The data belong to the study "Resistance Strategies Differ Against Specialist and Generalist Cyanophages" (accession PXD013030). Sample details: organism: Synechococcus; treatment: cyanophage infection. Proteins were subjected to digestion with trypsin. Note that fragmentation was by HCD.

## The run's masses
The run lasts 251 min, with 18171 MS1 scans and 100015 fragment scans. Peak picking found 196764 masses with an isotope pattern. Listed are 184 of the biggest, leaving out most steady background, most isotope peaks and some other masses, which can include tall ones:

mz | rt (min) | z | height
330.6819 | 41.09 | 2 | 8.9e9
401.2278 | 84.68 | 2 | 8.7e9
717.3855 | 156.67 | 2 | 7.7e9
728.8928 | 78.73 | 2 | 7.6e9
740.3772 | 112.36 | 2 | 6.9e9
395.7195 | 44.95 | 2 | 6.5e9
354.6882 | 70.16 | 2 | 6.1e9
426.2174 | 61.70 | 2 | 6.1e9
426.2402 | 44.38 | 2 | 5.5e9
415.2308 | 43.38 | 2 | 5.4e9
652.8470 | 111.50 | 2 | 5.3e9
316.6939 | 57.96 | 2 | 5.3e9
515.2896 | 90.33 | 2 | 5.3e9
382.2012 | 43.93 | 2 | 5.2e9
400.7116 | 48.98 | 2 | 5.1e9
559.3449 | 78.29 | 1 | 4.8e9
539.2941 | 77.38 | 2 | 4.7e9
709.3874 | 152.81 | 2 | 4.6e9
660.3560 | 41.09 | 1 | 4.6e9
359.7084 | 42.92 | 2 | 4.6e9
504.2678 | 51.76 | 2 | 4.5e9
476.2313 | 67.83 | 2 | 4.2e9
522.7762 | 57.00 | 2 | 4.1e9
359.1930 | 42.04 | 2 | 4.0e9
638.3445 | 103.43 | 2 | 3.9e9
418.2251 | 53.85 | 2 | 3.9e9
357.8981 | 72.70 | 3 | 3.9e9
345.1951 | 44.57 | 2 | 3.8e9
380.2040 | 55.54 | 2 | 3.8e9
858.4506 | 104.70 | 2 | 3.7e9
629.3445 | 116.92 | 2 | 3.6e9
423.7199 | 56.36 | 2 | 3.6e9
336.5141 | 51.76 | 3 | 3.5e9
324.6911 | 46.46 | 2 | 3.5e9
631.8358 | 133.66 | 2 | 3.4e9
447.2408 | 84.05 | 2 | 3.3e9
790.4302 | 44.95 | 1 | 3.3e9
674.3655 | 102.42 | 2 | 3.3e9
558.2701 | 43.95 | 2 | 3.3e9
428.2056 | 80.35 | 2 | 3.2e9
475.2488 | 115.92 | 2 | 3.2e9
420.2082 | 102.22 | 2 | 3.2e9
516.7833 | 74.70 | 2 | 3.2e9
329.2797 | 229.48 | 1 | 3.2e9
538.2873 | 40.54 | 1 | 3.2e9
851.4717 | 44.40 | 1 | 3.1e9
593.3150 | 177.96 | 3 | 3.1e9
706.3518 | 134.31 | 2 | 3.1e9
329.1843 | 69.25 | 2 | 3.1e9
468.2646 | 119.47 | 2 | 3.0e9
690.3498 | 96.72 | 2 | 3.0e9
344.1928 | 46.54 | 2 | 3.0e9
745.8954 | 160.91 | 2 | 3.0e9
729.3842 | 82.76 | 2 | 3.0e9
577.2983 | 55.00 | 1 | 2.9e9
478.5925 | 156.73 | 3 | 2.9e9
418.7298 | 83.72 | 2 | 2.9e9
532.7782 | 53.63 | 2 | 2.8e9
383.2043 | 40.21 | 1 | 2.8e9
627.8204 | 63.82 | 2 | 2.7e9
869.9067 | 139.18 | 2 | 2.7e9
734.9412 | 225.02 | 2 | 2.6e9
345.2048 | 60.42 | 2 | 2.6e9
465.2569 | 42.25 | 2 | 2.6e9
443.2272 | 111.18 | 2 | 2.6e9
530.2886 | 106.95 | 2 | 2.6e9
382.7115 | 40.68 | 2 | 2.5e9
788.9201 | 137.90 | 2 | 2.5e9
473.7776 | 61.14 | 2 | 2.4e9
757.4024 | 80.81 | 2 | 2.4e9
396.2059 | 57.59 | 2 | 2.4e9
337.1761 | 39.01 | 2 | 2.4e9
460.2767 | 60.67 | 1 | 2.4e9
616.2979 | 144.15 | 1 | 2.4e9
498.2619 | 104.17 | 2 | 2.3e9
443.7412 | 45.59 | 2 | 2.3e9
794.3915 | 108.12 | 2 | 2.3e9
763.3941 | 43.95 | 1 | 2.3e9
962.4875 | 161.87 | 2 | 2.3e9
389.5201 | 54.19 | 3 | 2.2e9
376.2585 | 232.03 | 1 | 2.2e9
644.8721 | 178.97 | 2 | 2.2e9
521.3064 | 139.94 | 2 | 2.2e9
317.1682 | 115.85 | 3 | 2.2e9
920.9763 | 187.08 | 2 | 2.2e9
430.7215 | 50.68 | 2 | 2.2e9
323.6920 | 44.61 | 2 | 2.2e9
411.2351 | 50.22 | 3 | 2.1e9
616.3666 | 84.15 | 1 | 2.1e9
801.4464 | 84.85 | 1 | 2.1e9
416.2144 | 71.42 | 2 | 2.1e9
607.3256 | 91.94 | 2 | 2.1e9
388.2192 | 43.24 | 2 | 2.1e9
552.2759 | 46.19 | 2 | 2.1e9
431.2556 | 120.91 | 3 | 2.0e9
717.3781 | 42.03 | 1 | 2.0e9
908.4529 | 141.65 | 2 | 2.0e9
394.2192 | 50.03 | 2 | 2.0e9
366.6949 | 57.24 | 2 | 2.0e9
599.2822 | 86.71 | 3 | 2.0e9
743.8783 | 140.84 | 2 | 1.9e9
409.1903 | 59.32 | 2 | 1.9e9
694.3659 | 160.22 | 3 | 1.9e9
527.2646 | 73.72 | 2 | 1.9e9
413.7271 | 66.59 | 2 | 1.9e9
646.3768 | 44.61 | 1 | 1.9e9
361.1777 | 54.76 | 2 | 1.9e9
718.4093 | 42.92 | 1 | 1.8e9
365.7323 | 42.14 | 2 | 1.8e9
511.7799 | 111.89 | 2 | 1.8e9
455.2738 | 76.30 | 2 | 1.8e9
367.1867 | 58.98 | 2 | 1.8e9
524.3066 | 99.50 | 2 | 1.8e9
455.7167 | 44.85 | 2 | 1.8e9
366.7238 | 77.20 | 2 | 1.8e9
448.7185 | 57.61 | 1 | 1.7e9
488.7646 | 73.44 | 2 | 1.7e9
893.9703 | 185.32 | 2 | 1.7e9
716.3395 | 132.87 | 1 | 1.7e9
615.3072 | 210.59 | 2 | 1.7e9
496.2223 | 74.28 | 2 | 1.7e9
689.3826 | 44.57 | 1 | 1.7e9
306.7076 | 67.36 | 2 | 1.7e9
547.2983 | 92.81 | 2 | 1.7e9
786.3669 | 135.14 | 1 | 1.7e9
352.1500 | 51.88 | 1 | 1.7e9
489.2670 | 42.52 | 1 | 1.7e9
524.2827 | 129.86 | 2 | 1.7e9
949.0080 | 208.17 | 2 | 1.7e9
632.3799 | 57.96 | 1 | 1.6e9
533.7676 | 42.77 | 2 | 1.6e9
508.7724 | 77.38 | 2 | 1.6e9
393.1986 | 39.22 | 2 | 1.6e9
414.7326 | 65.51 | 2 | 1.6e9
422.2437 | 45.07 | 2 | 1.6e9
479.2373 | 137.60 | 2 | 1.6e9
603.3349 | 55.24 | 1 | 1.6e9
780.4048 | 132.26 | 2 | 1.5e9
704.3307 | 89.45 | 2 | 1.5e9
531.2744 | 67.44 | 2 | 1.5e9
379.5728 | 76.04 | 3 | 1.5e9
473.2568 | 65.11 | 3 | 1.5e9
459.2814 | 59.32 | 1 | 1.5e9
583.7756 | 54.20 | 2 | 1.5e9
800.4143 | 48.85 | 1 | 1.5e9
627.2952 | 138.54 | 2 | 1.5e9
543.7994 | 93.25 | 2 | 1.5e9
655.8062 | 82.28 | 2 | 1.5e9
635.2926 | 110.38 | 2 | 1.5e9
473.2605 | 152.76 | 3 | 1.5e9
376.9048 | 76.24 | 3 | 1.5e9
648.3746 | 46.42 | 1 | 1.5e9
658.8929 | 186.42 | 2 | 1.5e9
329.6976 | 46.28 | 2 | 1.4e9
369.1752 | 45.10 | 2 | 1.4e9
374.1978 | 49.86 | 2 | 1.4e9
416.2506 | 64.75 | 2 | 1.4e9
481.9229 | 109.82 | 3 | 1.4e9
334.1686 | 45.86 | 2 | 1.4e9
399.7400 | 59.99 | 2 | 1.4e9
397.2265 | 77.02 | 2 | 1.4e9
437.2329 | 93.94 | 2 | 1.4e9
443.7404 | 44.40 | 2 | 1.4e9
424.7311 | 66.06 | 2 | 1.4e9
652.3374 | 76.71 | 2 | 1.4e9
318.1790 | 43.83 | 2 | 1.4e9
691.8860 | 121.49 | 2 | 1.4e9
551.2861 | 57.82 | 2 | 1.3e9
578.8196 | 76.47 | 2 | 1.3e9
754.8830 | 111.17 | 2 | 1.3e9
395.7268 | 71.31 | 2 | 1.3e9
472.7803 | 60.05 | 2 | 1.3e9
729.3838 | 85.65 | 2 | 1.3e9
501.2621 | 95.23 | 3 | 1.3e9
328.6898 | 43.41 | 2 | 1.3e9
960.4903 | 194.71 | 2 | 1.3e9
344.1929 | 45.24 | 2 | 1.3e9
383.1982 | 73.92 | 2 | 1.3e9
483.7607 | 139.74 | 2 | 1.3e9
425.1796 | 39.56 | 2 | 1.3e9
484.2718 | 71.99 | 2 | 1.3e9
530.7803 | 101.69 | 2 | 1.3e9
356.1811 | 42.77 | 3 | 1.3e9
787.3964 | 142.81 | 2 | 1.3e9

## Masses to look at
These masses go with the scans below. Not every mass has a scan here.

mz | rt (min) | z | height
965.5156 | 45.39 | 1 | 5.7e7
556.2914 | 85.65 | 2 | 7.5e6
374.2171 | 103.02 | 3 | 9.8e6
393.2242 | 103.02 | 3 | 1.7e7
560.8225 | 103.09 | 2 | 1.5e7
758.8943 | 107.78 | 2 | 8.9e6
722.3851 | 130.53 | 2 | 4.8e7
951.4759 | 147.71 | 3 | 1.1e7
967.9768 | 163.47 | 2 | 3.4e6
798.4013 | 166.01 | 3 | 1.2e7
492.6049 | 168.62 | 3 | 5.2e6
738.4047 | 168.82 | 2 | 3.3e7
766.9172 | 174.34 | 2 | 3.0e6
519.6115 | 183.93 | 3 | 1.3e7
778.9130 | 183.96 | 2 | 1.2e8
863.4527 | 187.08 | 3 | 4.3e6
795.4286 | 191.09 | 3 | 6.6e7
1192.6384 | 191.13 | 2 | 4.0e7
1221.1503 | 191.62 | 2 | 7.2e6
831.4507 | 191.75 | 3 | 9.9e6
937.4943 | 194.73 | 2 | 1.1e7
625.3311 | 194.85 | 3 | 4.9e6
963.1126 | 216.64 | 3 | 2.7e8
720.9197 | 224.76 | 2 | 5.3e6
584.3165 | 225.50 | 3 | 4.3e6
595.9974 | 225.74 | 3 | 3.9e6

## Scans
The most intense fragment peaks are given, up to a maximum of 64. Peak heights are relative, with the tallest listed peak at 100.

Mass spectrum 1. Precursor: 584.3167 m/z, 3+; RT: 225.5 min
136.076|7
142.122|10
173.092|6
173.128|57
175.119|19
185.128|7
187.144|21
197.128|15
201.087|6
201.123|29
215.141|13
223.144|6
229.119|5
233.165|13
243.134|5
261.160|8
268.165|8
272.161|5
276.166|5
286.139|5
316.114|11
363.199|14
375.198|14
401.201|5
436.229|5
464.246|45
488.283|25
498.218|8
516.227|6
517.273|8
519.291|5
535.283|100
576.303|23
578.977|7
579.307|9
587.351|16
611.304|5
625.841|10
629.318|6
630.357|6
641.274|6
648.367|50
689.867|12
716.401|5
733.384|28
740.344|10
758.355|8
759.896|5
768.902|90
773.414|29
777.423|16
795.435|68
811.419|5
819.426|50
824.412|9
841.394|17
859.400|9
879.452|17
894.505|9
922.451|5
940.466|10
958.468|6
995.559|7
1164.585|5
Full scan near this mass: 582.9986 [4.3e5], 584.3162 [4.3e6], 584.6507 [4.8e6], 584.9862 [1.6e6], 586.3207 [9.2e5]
Match: none found

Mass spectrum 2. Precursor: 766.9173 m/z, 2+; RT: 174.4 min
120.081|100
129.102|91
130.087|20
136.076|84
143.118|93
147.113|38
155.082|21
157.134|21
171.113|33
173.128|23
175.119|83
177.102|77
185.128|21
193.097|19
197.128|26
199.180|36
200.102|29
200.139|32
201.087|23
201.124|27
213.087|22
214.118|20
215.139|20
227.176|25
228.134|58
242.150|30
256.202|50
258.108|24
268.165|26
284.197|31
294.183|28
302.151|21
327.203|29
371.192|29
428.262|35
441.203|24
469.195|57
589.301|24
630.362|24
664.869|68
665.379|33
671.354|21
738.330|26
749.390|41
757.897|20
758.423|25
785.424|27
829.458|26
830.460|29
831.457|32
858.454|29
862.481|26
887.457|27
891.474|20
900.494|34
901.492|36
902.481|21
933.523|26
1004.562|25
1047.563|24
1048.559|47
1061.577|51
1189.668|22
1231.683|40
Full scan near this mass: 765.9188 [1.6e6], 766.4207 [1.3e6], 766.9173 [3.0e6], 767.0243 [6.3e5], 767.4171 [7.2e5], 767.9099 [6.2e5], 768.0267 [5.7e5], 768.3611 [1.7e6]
Match: [Carbamidomethyl]-FPGLGAALAQQQFK
Confidence: fair
Alternative assignments: none in contention
Fragment ions: 147.113 (y1), 294.183 (y2), 749.390 (y6), 862.481 (y7), 933.523 (y8), 1004.562 (y9), 1061.577 (y10), 1231.683 (y12), 664.869 (y13^2+), 302.151 (b2), 671.354 (b7), 129.102 (y1-18), 130.087 (y1-17), 177.102 (a1), 200.102 (internal GAA), 228.134 (internal GLG), 242.150 (internal LGA), 268.165 (internal PGL), 327.203 (internal AALA), 120.081 (imm F)

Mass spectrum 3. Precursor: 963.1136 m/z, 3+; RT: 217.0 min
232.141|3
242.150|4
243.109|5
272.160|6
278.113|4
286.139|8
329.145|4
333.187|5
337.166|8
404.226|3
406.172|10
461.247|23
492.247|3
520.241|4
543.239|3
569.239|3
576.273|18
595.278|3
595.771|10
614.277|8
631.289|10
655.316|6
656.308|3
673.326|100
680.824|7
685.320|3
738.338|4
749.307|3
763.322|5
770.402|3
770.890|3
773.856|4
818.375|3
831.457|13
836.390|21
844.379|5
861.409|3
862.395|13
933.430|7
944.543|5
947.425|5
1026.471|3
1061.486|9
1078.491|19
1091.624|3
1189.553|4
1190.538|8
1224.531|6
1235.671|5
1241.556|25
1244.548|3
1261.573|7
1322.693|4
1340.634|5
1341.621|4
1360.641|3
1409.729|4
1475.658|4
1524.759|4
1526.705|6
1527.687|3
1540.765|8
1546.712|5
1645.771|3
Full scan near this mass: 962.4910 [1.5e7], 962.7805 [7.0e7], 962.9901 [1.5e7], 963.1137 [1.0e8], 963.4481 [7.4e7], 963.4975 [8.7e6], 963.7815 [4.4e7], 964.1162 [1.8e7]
Match: unknown

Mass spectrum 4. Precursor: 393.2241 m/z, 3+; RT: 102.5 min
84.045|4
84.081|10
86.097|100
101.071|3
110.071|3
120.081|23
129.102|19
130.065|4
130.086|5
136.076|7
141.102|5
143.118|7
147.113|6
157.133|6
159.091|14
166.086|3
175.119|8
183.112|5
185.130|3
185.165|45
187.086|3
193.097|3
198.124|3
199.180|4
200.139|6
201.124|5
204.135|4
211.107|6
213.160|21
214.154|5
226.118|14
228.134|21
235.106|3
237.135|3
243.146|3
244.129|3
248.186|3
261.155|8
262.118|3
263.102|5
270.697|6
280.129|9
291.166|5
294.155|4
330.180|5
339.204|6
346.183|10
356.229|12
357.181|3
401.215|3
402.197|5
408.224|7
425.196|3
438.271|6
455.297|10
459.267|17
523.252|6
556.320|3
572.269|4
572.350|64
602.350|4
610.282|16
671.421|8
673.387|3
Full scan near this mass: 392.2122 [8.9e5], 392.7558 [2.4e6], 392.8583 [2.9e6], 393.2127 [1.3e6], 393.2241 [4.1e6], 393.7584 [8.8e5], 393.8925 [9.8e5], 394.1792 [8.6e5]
Match: [Carbamidomethyl]-GKLVLSDFNK
Confidence: tentative
Alternative assignments: GK[Carbamidomethyl]LVLSDFNK (speculative)
Fragment ions (first sequence): 147.113 (y1), 261.155 (y2), 408.224 (y3), 523.252 (y4), 610.282 (y5), 243.146 (b2), 356.229 (b3), 455.297 (b4), 129.102 (y1-18), 130.086 (y1-17), 244.129 (y2-17), 226.118 (b2-17), 339.204 (b3-17), 438.271 (b4-17), 84.081 (imm K-17), 86.097 (imm L/I), 120.081 (imm F)

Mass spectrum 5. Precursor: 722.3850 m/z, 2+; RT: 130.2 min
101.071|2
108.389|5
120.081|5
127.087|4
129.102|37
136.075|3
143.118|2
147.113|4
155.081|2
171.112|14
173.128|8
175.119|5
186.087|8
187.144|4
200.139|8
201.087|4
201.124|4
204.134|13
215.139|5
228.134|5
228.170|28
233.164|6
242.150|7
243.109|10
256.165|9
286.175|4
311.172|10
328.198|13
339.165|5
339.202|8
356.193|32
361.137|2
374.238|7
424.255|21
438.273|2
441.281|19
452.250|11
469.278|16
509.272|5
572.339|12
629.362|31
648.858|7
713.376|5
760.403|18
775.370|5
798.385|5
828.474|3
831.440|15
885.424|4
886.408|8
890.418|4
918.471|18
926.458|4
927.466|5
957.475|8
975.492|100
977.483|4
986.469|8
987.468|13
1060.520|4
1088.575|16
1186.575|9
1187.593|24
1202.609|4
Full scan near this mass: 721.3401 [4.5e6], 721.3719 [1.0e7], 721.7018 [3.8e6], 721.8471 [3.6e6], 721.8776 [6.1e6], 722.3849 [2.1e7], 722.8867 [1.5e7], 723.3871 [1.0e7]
Match: LGANIGSAMGPTGLGK
Confidence: firm
Alternative assignments: none in contention
Fragment ions: 147.113 (y1), 204.134 (y2), 374.238 (y4), 572.339 (y6), 629.362 (y7), 760.403 (y8), 831.440 (y9), 918.471 (y10), 975.492 (y11), 1088.575 (y12), 1202.609 (y13), 171.112 (b2), 242.150 (b3), 356.193 (b4), 469.278 (b5), 129.102 (y1-18), 957.475 (y11-18), 339.165 (b4-17), 452.250 (b5-17), 509.272 (b6-17), 798.385 (b9-17), 143.118 (a2), 328.198 (a4), 441.281 (a5), 713.376 (parent-18^2+), 127.087 (internal GP-28), 155.081 (internal GP), 186.087 (internal AN), 200.139 (internal NI-28), 228.134 (internal NI), 243.109 (internal GAN)

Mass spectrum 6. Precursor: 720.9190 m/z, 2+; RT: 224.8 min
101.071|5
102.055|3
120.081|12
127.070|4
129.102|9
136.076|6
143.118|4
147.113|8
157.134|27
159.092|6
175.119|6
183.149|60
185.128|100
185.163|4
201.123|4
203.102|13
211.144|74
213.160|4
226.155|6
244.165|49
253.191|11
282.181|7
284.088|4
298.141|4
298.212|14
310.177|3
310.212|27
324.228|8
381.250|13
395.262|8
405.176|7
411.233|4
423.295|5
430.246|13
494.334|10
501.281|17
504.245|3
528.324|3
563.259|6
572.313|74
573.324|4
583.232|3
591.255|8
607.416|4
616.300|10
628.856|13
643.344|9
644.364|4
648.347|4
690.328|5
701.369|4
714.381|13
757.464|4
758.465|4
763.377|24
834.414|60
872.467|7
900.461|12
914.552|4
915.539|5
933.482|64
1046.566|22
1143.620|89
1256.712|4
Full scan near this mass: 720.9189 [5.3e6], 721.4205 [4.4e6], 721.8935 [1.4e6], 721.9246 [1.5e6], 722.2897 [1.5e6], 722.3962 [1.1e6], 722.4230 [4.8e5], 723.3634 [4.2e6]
Match: LALPLVAFDAWPK
Confidence: firm
Alternative assignments: none in contention
Fragment ions: 147.113 (y1), 244.165 (y2), 430.246 (y3), 501.281 (y4), 763.377 (y6), 834.414 (y7), 933.482 (y8), 1046.566 (y9), 1143.620 (y10), 572.313 (y10^2+), 1256.712 (y11), 628.856 (y11^2+), 185.128 (b2), 298.212 (b3), 395.262 (b4), 607.416 (b6), 129.102 (y1-18), 226.155 (y2-18), 157.134 (a2), 183.149 (internal LP-28), 211.144 (internal LP), 213.160 (internal LV), 282.181 (internal ALP), 310.212 (internal PLV), 324.228 (internal LPL), 381.250 (internal PLVA), 405.176 (internal AFDA), 423.295 (internal LPLV), 643.344 (internal PLVAFD), 120.081 (imm F), 159.092 (imm W)

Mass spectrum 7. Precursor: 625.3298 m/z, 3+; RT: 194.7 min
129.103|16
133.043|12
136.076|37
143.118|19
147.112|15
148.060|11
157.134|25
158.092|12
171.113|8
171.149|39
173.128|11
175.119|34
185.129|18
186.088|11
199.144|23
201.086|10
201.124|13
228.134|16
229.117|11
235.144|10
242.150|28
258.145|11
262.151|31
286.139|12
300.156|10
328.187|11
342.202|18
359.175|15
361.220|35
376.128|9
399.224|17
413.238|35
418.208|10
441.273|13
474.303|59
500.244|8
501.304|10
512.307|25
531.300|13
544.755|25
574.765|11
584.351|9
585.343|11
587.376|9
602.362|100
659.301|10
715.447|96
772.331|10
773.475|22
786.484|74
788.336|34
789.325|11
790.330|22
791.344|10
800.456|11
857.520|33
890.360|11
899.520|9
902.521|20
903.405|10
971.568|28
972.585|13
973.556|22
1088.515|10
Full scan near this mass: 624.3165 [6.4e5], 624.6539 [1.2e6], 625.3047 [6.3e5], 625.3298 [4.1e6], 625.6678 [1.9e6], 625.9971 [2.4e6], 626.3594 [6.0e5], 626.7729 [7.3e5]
Match: VVC[Carbamidomethyl]SQSELNAALQLVSR
Confidence: firm
Alternative assignments: none in contention
Fragment ions: 175.119 (y1), 262.151 (y2), 361.220 (y3), 474.303 (y4), 602.362 (y5), 715.447 (y6), 786.484 (y7), 857.520 (y8), 971.568 (y9), 199.144 (b2), 359.175 (b3), 158.092 (y1-17), 584.351 (y5-18), 772.331 (b7-18), 171.149 (a2), 157.134 (internal AL-28), 185.129 (internal AL), 186.088 (internal NA), 228.134 (internal LN), 242.150 (internal LQ), 376.128 (internal C[Carbamidomethyl]SQ), 133.043 (imm C(cam))

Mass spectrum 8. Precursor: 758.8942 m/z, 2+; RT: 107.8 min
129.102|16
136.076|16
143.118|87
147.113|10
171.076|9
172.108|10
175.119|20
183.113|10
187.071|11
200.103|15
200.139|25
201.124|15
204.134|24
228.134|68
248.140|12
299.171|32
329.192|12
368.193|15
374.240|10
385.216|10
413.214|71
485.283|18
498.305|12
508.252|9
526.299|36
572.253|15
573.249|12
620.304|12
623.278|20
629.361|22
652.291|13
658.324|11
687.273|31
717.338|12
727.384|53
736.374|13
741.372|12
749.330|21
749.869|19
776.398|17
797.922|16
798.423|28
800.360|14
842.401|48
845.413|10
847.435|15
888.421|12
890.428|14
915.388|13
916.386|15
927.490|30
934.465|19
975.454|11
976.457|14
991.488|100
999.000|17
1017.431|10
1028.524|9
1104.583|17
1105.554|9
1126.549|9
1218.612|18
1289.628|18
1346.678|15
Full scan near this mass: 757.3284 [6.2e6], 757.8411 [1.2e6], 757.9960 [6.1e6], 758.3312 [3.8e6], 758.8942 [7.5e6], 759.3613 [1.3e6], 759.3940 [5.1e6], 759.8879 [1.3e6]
Against scan 5, this peptide measures about 73.02 Da heavier. Shared peaks include scan 5's y1, y2, y4 and y7. Shifted by that mass: that scan's y10 to 991.488 (y11 here).
Match: [Carbamidomethyl]-LGANIGSAM[Oxidation]GPTGLGK
Confidence: good
Alternative assignments: none in contention
Fragment ions: 147.113 (y1), 204.134 (y2), 374.240 (y4), 629.361 (y7), 776.398 (y8), 847.435 (y9), 934.465 (y10), 991.488 (y11), 1218.612 (y13), 1346.678 (y15), 228.134 (b2), 299.171 (b3), 413.214 (b4), 526.299 (b5), 888.421 (b9), 129.102 (y1-18), 927.490 (y11-64), 143.118 (a1), 200.139 (a2), 385.216 (a4), 498.305 (a5)

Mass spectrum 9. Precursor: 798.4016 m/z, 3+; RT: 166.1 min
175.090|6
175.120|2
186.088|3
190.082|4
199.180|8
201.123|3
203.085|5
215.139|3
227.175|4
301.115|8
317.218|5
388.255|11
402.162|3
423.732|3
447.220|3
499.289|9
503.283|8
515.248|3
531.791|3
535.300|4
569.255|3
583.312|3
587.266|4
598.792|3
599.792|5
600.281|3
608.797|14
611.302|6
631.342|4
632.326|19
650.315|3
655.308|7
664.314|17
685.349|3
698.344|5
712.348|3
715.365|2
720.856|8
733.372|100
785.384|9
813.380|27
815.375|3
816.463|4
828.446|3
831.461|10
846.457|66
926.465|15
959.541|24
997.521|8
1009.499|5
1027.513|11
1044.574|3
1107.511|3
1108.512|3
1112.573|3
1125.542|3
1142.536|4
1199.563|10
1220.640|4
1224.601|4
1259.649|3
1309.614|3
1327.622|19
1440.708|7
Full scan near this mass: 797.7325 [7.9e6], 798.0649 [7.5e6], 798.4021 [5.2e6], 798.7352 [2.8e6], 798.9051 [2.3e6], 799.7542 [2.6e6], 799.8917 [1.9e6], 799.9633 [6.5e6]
Match: no reliable match

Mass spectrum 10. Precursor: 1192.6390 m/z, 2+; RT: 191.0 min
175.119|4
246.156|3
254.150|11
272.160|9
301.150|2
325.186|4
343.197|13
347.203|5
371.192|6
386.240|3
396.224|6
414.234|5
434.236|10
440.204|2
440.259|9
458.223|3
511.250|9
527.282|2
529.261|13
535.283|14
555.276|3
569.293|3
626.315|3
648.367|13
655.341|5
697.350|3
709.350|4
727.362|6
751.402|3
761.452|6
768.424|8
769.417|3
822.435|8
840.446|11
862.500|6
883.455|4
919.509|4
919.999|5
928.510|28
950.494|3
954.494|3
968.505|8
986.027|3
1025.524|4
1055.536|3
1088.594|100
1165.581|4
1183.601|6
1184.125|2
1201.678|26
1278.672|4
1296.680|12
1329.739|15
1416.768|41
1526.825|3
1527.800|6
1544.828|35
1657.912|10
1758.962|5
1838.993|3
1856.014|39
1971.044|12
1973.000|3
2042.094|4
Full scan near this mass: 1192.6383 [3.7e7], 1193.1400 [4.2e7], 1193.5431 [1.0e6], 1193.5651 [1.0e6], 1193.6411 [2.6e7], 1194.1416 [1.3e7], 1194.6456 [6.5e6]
Match: ASIAADPTLQSQLPETLLTSTAR
Confidence: firm
Alternative assignments: none in contention
Fragment ions: 175.119 (y1), 246.156 (y2), 347.203 (y3), 434.236 (y4), 535.283 (y5), 648.367 (y6), 761.452 (y7), 862.500 (y8), 1088.594 (y10), 1201.678 (y11), 1329.739 (y12), 1416.768 (y13), 1544.828 (y14), 1657.912 (y15), 1758.962 (y16), 1856.014 (y17), 928.510 (y17^2+), 1971.044 (y18), 986.027 (y18^2+), 272.160 (b3), 343.197 (b4), 414.234 (b5), 529.261 (b6), 626.315 (b7), 727.362 (b8), 840.446 (b9), 968.505 (b10), 1055.536 (b11), 1183.601 (b12), 1296.680 (b13), 1526.825 (y14-18), 1527.800 (y14-17), 1838.993 (y17-17), 919.509 (y17-18^2+), 919.999 (y17-17^2+), 254.150 (b3-18), 325.186 (b4-18), 396.224 (b5-18), 511.250 (b6-18), 709.350 (b8-18), 822.435 (b9-18), 950.494 (b10-18), 1165.581 (b12-18), 1278.672 (b13-18), 386.240 (a5), 1184.125 (parent-17^2+), 371.192 (internal IAAD), 527.282 (internal PTLQS), 655.341 (internal PTLQSQ)

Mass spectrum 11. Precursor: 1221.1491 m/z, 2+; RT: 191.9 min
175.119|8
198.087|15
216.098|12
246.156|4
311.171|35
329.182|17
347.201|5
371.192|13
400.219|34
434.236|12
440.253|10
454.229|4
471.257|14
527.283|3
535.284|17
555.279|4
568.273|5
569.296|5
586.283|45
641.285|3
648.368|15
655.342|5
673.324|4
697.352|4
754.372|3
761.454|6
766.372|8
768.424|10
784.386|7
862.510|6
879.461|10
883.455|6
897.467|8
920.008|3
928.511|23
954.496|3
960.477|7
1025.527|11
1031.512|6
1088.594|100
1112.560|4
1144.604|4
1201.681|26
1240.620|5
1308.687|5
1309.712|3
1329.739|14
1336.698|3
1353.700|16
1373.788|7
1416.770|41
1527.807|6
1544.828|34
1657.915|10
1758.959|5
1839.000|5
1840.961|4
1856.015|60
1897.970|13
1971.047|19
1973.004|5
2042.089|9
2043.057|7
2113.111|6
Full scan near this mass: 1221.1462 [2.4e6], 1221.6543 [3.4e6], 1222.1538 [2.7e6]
Compared with scan 10, the neutral mass is about 57.02 Da heavier. Shared peaks include that scan's y12, y13, y14, y15, y16, y17, y17^2+ and y18. Shifted by that mass: scan 10's b3 to 329.182, b4 to 400.219, b5 to 471.257, b6 to 586.283, b8 to 784.386.
Match: [Carbamidomethyl]-ASIAADPTLQSQLPETLLTSTAR
Confidence: fair
Alternative assignments: none in contention
Fragment ions: 175.119 (y1), 246.156 (y2), 347.201 (y3), 434.236 (y4), 535.284 (y5), 648.368 (y6), 761.454 (y7), 1088.594 (y10), 1201.681 (y11), 1329.739 (y12), 1416.770 (y13), 1544.828 (y14), 1657.915 (y15), 1758.959 (y16), 1856.015 (y17), 928.511 (y17^2+), 1971.047 (y18), 2042.089 (y19), 2113.111 (y20), 216.098 (b2), 329.182 (b3), 400.219 (b4), 471.257 (b5), 586.283 (b6), 784.386 (b8), 897.467 (b9), 1025.527 (b10), 1112.560 (b11), 1240.620 (b12), 1353.700 (b13), 1527.807 (y14-17), 1839.000 (y17-17), 198.087 (b2-18), 311.171 (b3-18), 568.273 (b6-18), 766.372 (b8-18), 879.461 (b9-18), 371.192 (internal IAAD), 440.253 (internal PTLQ), 527.283 (internal PTLQS), 655.342 (internal PTLQSQ)

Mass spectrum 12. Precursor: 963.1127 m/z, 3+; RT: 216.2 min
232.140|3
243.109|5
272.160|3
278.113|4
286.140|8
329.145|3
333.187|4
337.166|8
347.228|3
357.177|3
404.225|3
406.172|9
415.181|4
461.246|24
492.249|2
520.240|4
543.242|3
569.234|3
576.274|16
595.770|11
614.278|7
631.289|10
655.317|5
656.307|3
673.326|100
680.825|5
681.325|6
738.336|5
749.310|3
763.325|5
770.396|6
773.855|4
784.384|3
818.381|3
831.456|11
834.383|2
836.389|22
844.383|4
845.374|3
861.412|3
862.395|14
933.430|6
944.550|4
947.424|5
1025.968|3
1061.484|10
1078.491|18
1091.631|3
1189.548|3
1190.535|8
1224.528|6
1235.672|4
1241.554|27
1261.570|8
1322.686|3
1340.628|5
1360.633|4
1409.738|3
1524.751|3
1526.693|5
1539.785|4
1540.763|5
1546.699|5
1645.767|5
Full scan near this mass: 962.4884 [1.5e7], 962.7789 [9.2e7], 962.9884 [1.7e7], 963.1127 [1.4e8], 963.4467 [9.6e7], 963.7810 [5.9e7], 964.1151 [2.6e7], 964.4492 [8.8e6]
Match: no confident match

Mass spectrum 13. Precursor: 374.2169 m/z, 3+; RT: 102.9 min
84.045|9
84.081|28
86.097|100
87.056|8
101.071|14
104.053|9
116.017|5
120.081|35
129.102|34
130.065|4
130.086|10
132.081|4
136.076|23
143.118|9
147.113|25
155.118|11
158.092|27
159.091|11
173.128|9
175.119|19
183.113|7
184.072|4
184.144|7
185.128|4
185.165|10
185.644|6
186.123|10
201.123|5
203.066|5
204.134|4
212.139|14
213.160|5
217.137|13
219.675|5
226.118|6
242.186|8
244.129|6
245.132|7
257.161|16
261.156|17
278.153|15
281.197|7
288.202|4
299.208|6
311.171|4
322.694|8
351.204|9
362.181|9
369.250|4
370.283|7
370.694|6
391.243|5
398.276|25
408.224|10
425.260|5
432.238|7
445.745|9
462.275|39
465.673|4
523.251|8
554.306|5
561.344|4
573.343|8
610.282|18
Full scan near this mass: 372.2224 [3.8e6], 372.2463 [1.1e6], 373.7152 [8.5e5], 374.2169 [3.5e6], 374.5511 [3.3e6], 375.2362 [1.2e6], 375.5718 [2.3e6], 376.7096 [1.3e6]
Match: GKLVLSDFNK
Confidence: firm
Alternative assignments: none in contention
Fragment ions: 147.113 (y1), 261.156 (y2), 408.224 (y3), 523.251 (y4), 610.282 (y5), 186.123 (b2), 299.208 (b3), 398.276 (b4), 129.102 (y1-18), 130.086 (y1-17), 244.129 (y2-17), 281.197 (b3-18), 370.283 (a4), 84.081 (imm K-17), 86.097 (imm L/I), 87.056 (imm N), 120.081 (imm F)

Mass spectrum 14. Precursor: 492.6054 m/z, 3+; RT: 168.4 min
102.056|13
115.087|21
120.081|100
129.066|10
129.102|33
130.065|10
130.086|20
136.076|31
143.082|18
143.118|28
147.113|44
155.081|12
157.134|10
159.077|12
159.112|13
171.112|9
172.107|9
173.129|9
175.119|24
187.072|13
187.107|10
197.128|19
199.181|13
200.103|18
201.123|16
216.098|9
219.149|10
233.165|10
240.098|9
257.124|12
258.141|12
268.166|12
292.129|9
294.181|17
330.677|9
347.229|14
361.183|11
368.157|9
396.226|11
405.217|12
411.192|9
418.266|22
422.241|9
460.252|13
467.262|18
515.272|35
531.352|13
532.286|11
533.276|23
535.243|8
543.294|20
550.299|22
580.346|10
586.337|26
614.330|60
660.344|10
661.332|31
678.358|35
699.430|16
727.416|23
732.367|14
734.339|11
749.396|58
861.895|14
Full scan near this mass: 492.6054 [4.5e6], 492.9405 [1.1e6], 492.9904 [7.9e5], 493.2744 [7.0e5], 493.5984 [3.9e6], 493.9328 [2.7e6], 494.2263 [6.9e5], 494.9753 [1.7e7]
Match: FPGLGAALAQQQFK
Confidence: firm
Alternative assignments: none in contention
Fragment ions: 147.113 (y1), 294.181 (y2), 422.241 (y3), 550.299 (y4), 678.358 (y5), 749.396 (y6), 467.262 (y8^2+), 543.294 (b6), 614.330 (b7), 727.416 (b8), 129.102 (y1-18), 130.086 (y1-17), 405.217 (y3-17), 532.286 (y4-18), 533.276 (y4-17), 661.332 (y5-17), 732.367 (y6-17), 586.337 (a7), 115.087 (internal AA-28), 129.066 (internal GA), 143.082 (internal AA), 143.118 (internal GL-28), 155.081 (internal PG), 171.112 (internal GL), 172.107 (internal AQ-28), 200.103 (internal AQ), 257.124 (internal QQ), 268.166 (internal PGL), 396.226 (internal PGLGA), 120.081 (imm F)

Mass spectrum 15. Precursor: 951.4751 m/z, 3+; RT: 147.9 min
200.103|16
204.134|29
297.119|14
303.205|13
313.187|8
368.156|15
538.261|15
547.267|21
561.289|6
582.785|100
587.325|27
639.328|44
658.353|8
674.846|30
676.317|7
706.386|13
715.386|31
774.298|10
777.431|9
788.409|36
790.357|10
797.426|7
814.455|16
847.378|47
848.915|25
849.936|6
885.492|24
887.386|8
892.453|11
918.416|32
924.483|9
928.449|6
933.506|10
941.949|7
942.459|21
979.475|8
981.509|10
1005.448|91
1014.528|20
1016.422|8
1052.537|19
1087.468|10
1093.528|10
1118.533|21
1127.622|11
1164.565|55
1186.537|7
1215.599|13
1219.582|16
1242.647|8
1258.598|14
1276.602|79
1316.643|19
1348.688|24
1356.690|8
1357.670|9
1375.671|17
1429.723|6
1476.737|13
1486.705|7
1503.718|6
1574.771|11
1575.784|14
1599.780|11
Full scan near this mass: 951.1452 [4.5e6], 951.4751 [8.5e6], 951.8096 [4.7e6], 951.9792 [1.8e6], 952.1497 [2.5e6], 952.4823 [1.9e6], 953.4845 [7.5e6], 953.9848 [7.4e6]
Match: MVSPGLDLELSFSQALQGFGLSEQ[Deamidated]AAR
Confidence: speculative
Alternative assignments: none in contention
Fragment ions: 979.475 (y9), 1164.565 (y11), 582.785 (y11^2+), 639.328 (y12^2+), 1348.688 (y13), 674.846 (y13^2+), 1476.737 (y14), 942.459 (b9), 1575.784 (b15), 313.187 (internal QAL)

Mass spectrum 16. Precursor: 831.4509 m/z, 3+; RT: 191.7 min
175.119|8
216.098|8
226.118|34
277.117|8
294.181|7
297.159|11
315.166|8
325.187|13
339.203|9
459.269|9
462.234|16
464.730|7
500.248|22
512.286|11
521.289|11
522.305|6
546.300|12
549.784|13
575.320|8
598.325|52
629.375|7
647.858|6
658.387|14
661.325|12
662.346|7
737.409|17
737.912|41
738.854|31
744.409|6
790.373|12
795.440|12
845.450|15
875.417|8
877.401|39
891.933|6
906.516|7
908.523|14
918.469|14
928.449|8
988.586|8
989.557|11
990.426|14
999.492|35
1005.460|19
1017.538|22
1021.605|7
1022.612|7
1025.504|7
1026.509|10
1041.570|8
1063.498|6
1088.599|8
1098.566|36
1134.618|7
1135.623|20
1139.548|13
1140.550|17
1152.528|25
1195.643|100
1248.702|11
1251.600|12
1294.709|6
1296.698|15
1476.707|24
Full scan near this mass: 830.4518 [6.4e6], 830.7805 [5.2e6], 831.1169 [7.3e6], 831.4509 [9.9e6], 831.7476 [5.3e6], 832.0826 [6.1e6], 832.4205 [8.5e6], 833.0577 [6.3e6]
Match: SHLALYDQAVVVPGPVTDAVAAAAR isolated at M+1
Confidence: firm
Alternative assignments: none in contention
Fragment ions: 175.119 (y1), 459.269 (y5), 629.375 (y7), 744.409 (y8), 845.450 (y9), 1041.570 (y11), 521.289 (y11^2+), 1195.643 (y13), 598.325 (y13^2+), 1294.709 (y14), 647.858 (y14^2+), 522.305 (b5), 928.449 (b8), 464.730 (b8^2+), 999.492 (b9), 500.248 (b9^2+), 1098.566 (b10), 549.784 (b10^2+), 1296.698 (b12), 512.286 (y11-18^2+)

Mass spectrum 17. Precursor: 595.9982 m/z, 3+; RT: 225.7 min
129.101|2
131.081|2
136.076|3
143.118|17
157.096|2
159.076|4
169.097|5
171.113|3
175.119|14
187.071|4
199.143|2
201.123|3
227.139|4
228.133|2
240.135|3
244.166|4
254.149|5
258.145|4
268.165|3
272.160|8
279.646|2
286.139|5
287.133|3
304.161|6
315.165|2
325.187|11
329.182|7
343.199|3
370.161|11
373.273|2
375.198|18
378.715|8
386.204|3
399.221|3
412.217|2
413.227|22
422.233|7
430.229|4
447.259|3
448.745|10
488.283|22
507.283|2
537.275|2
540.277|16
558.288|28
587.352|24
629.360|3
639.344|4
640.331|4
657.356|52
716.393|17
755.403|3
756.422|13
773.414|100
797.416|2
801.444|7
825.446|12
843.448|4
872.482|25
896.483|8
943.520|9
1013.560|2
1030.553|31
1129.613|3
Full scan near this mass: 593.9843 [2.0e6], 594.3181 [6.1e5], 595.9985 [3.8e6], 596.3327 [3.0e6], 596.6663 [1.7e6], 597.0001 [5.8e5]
Match: [Carbamidomethyl]-LTASQVVSAVGEVLAER
Confidence: fair
Alternative assignments: none in contention
Fragment ions: 175.119 (y1), 304.161 (y2), 375.198 (y3), 488.283 (y4), 587.352 (y5), 716.393 (y6), 773.414 (y7), 872.482 (y8), 943.520 (y9), 1030.553 (y10), 1129.613 (y11), 171.113 (b1), 272.160 (b2), 343.199 (b3), 430.229 (b4), 558.288 (b5), 657.356 (b6), 756.422 (b7), 1013.560 (b10), 287.133 (y2-17), 755.403 (y7-18), 254.149 (b2-18), 325.187 (b3-18), 412.217 (b4-18), 540.277 (b5-18), 639.344 (b6-18), 640.331 (b6-17), 825.446 (b8-18), 896.483 (b9-18), 143.118 (a1), 244.166 (a2), 629.360 (a6), 129.101 (internal VG-28), 131.081 (internal AS-28), 157.096 (internal VG), 159.076 (internal AS), 187.071 (internal GE), 199.143 (internal VV), 228.133 (internal QV), 240.135 (internal VSA-18), 258.145 (internal VSA), 286.139 (internal VGE), 315.165 (internal SQV), 386.204 (internal ASQV), 399.221 (internal GEVL)

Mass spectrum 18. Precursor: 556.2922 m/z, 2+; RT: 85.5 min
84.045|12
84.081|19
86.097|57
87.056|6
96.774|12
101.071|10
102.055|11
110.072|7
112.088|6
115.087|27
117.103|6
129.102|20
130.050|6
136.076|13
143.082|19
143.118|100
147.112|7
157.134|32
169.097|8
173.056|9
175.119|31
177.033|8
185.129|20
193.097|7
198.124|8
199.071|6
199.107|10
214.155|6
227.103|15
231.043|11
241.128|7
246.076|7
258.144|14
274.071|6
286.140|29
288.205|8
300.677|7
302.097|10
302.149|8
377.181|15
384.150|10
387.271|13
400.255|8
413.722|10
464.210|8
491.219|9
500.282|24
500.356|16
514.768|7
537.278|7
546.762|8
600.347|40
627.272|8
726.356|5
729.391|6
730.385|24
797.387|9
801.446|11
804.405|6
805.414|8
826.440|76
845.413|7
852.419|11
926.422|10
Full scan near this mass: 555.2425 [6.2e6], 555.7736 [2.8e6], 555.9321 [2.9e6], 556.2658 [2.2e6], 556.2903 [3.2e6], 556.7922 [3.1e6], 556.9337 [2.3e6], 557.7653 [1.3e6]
Match: [Carbamidomethyl]-IDPEPSLQR
Confidence: tentative
Alternative assignments: ID[Carbamidomethyl]PEPSLQR (speculative)
Fragment ions (first sequence): 175.119 (y1), 600.347 (y5), 300.677 (y5^2+), 729.391 (y6), 826.440 (y7), 413.722 (y7^2+), 286.140 (b2), 143.118 (a1), 258.144 (a2), 84.045 (imm E-18), 86.097 (imm L/I), 101.071 (imm Q), 102.055 (imm E), 112.088 (imm R-17)

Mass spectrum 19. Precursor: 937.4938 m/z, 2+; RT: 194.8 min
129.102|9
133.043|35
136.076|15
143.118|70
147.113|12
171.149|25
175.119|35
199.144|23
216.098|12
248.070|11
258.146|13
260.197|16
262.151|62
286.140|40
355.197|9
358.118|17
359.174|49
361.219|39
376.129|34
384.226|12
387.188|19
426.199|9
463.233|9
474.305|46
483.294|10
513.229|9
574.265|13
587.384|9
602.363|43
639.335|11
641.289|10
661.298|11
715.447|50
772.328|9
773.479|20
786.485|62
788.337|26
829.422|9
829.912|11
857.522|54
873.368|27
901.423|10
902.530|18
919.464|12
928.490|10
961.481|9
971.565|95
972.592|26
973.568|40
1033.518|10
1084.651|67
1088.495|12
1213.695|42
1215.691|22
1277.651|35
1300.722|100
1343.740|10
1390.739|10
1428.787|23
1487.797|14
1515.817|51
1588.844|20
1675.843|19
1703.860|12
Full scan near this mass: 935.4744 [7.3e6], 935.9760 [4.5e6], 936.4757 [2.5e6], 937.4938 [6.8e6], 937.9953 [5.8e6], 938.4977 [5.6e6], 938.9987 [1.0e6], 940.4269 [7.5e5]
Same neutral mass as scan 7, at another charge and at about the same time. Shared peaks include that scan's y2, y3, y4, y5, y6, y7, y8 and y9.
Match: VVC[Carbamidomethyl]SQSELNAALQLVSR
Confidence: firm
Alternative assignments: none in contention
Fragment ions: 175.119 (y1), 262.151 (y2), 361.219 (y3), 474.305 (y4), 602.363 (y5), 715.447 (y6), 786.485 (y7), 857.522 (y8), 971.565 (y9), 1084.651 (y10), 1213.695 (y11), 1300.722 (y12), 1428.787 (y13), 1515.817 (y14), 1675.843 (y15), 199.144 (b2), 359.174 (b3), 574.265 (b5), 661.298 (b6), 829.422 (y15-18^2+), 829.912 (y15-17^2+), 772.328 (b7-18), 171.149 (a2), 928.490 (parent-18^2+), 216.098 (internal SQ), 248.070 (internal C[Carbamidomethyl]S), 358.118 (internal C[Carbamidomethyl]SQ-18), 376.129 (internal C[Carbamidomethyl]SQ), 384.226 (internal AALQ), 133.043 (imm C(cam))

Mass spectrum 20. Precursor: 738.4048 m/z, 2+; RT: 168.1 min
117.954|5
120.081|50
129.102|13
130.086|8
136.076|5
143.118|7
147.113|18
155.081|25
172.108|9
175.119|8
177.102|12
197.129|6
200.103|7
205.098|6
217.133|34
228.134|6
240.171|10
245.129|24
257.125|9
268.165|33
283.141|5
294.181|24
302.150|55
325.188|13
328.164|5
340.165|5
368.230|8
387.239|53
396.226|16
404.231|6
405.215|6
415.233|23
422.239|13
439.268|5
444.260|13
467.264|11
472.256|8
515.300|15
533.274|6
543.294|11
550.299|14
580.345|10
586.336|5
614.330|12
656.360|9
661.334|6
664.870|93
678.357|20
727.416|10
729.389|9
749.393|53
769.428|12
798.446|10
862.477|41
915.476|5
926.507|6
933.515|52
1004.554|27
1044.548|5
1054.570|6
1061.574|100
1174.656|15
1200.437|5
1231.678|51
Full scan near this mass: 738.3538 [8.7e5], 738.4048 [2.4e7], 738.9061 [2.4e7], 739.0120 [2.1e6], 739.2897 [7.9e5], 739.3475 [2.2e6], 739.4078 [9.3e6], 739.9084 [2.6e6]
The same neutral mass as scan 14, in a different charge state and at about the same time. The peaks in common include scan 14's b8, y1, y2, y3, y4, y5, y6 and y8^2+.
Match: FPGLGAALAQQQFK
Confidence: firm
Alternative assignments: none in contention
Fragment ions: 147.113 (y1), 294.181 (y2), 422.239 (y3), 550.299 (y4), 678.357 (y5), 749.393 (y6), 862.477 (y7), 933.515 (y8), 467.264 (y8^2+), 1004.554 (y9), 1061.574 (y10), 1174.656 (y11), 1231.678 (y12), 664.870 (y13^2+), 245.129 (b2), 302.150 (b3), 415.233 (b4), 472.256 (b5), 543.294 (b6), 614.330 (b7), 727.416 (b8), 798.446 (b9), 926.507 (b10), 1054.570 (b11), 129.102 (y1-18), 130.086 (y1-17), 404.231 (y3-18), 405.215 (y3-17), 533.274 (y4-17), 661.334 (y5-17), 1044.548 (y10-17), 656.360 (y13-17^2+), 217.133 (a2), 387.239 (a4), 444.260 (a5), 515.300 (a6), 586.336 (a7), 155.081 (internal PG), 172.108 (internal AQ-28), 200.103 (internal AQ), 228.134 (internal GLG), 257.125 (internal QQ), 268.165 (internal PGL), 325.188 (internal PGLG), 328.164 (internal AQQ), 396.226 (internal PGLGA), 120.081 (imm F)

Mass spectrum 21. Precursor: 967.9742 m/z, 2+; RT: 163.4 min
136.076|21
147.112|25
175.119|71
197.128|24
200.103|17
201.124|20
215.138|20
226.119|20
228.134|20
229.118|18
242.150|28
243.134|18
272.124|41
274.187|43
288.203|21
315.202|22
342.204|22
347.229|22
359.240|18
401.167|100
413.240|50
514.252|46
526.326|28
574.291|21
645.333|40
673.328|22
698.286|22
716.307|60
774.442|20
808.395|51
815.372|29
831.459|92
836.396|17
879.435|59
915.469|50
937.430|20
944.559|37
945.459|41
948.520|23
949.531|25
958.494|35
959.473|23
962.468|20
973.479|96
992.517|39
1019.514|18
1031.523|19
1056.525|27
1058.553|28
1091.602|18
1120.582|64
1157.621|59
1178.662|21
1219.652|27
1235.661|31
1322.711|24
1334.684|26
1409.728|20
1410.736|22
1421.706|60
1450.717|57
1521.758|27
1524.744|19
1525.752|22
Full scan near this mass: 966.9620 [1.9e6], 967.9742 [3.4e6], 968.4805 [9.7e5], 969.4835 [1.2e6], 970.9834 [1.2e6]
Match: [Carbamidomethyl]-VDELSDVQLAYAANDVR
Confidence: fair
Alternative assignments: none in contention
Fragment ions: 175.119 (y1), 274.187 (y2), 574.291 (y5), 645.333 (y6), 808.395 (y7), 879.435 (y8), 992.517 (y9), 1120.582 (y10), 1219.652 (y11), 1334.684 (y12), 1421.706 (y13), 272.124 (b2), 401.167 (b3), 514.252 (b4), 716.307 (b6), 815.372 (b7), 1056.525 (b9), 959.473 (parent-17^2+), 201.124 (internal LS), 215.138 (internal EL-28), 228.134 (internal VQ), 242.150 (internal QL), 243.134 (internal EL), 136.076 (imm Y)

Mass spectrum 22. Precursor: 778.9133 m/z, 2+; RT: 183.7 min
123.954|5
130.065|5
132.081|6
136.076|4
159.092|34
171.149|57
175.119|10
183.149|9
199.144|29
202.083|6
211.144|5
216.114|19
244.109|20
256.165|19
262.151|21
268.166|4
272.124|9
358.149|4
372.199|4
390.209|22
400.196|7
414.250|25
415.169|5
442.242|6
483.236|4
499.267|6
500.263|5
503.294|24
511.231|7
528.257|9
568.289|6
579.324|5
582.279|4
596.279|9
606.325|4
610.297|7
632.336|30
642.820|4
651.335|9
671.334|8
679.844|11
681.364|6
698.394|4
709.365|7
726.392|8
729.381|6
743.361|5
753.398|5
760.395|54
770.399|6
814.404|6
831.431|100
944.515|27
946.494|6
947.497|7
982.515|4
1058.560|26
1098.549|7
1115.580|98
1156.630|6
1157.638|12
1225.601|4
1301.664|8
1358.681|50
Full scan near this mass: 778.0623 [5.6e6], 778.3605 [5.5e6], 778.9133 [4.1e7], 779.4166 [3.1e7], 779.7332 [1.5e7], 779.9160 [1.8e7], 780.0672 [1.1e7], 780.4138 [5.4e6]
Match: VVGWGNLAQELQSR
Confidence: firm
Alternative assignments: none in contention
Fragment ions: 175.119 (y1), 262.151 (y2), 390.209 (y3), 503.294 (y4), 632.336 (y5), 760.395 (y6), 831.431 (y7), 944.515 (y8), 1058.560 (y9), 1115.580 (y10), 1301.664 (y11), 651.335 (y11^2+), 1358.681 (y12), 679.844 (y12^2+), 729.381 (y13^2+), 199.144 (b2), 256.165 (b3), 442.242 (b4), 499.267 (b5), 726.392 (b7), 372.199 (y3-18), 743.361 (y6-17), 814.404 (y7-17), 1098.549 (y10-17), 642.820 (y11-17^2+), 671.334 (y12-17^2+), 596.279 (b6-17), 709.365 (b7-17), 171.149 (a2), 414.250 (a4), 698.394 (a7), 770.399 (parent-17^2+), 216.114 (internal GW-28), 244.109 (internal GW), 358.149 (internal WGN), 400.196 (internal VGWG), 415.169 (internal GWGN), 159.092 (imm W)

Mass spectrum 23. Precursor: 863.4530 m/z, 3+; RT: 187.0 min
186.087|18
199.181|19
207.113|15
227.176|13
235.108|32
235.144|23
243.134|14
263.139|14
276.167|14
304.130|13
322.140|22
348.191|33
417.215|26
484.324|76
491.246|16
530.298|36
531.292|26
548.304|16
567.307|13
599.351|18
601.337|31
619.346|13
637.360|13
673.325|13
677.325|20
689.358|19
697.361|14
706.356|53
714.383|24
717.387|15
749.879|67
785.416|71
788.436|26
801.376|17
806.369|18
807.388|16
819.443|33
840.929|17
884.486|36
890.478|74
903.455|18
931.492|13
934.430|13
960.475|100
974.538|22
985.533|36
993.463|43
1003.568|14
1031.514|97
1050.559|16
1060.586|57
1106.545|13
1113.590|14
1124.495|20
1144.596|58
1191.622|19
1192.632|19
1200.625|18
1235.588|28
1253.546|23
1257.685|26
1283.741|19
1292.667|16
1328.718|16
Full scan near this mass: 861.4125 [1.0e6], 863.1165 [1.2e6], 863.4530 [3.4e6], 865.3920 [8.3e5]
Match: AYILNDGAILASGQSQTVADDPLVR isolated at M+1
Confidence: good
Alternative assignments: none in contention
Fragment ions: 484.324 (y4), 599.351 (y5), 714.383 (y6), 785.416 (y7), 884.486 (y8), 985.533 (y9), 1113.590 (y10), 1200.625 (y11), 235.108 (b2), 348.191 (b3), 931.492 (b9), 673.325 (b6-17), 801.376 (b8-17), 207.113 (a2)

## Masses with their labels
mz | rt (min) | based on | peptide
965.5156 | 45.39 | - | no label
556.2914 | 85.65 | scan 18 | [Carbamidomethyl]-IDPEPSLQR (only a guess)
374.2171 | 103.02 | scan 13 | GKLVLSDFNK
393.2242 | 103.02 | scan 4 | [Carbamidomethyl]-GKLVLSDFNK (uncertain)
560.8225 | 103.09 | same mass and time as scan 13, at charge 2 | GKLVLSDFNK
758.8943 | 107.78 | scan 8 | [Carbamidomethyl]-LGANIGSAM[Oxidation]GPTGLGK
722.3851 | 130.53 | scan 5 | LGANIGSAMGPTGLGK
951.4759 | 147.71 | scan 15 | MVSPGLDLELSFSQALQGFGLSEQ[Deamidated]AAR (only a guess)
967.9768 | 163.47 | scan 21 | [Carbamidomethyl]-VDELSDVQLAYAANDVR (uncertain)
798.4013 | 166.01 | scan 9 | no label
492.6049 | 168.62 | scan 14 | FPGLGAALAQQQFK
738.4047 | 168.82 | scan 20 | FPGLGAALAQQQFK
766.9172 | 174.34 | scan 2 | [Carbamidomethyl]-FPGLGAALAQQQFK (uncertain)
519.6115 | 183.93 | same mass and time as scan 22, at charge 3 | VVGWGNLAQELQSR
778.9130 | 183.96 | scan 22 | VVGWGNLAQELQSR
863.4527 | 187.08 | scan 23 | AYILNDGAILASGQSQTVADDPLVR isolated at M+1
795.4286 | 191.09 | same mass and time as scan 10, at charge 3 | ASIAADPTLQSQLPETLLTSTAR
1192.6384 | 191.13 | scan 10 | ASIAADPTLQSQLPETLLTSTAR
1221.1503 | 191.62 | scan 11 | [Carbamidomethyl]-ASIAADPTLQSQLPETLLTSTAR (uncertain)
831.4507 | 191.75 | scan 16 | SHLALYDQAVVVPGPVTDAVAAAAR isolated at M+1
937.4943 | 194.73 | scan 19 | VVC[Carbamidomethyl]SQSELNAALQLVSR
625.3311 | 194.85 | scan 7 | VVC[Carbamidomethyl]SQSELNAALQLVSR
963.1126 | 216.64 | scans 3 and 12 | no label
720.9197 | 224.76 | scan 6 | LALPLVAFDAWPK
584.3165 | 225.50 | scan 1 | no label
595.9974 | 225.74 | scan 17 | [Carbamidomethyl]-LTASQVVSAVGEVLAER (uncertain)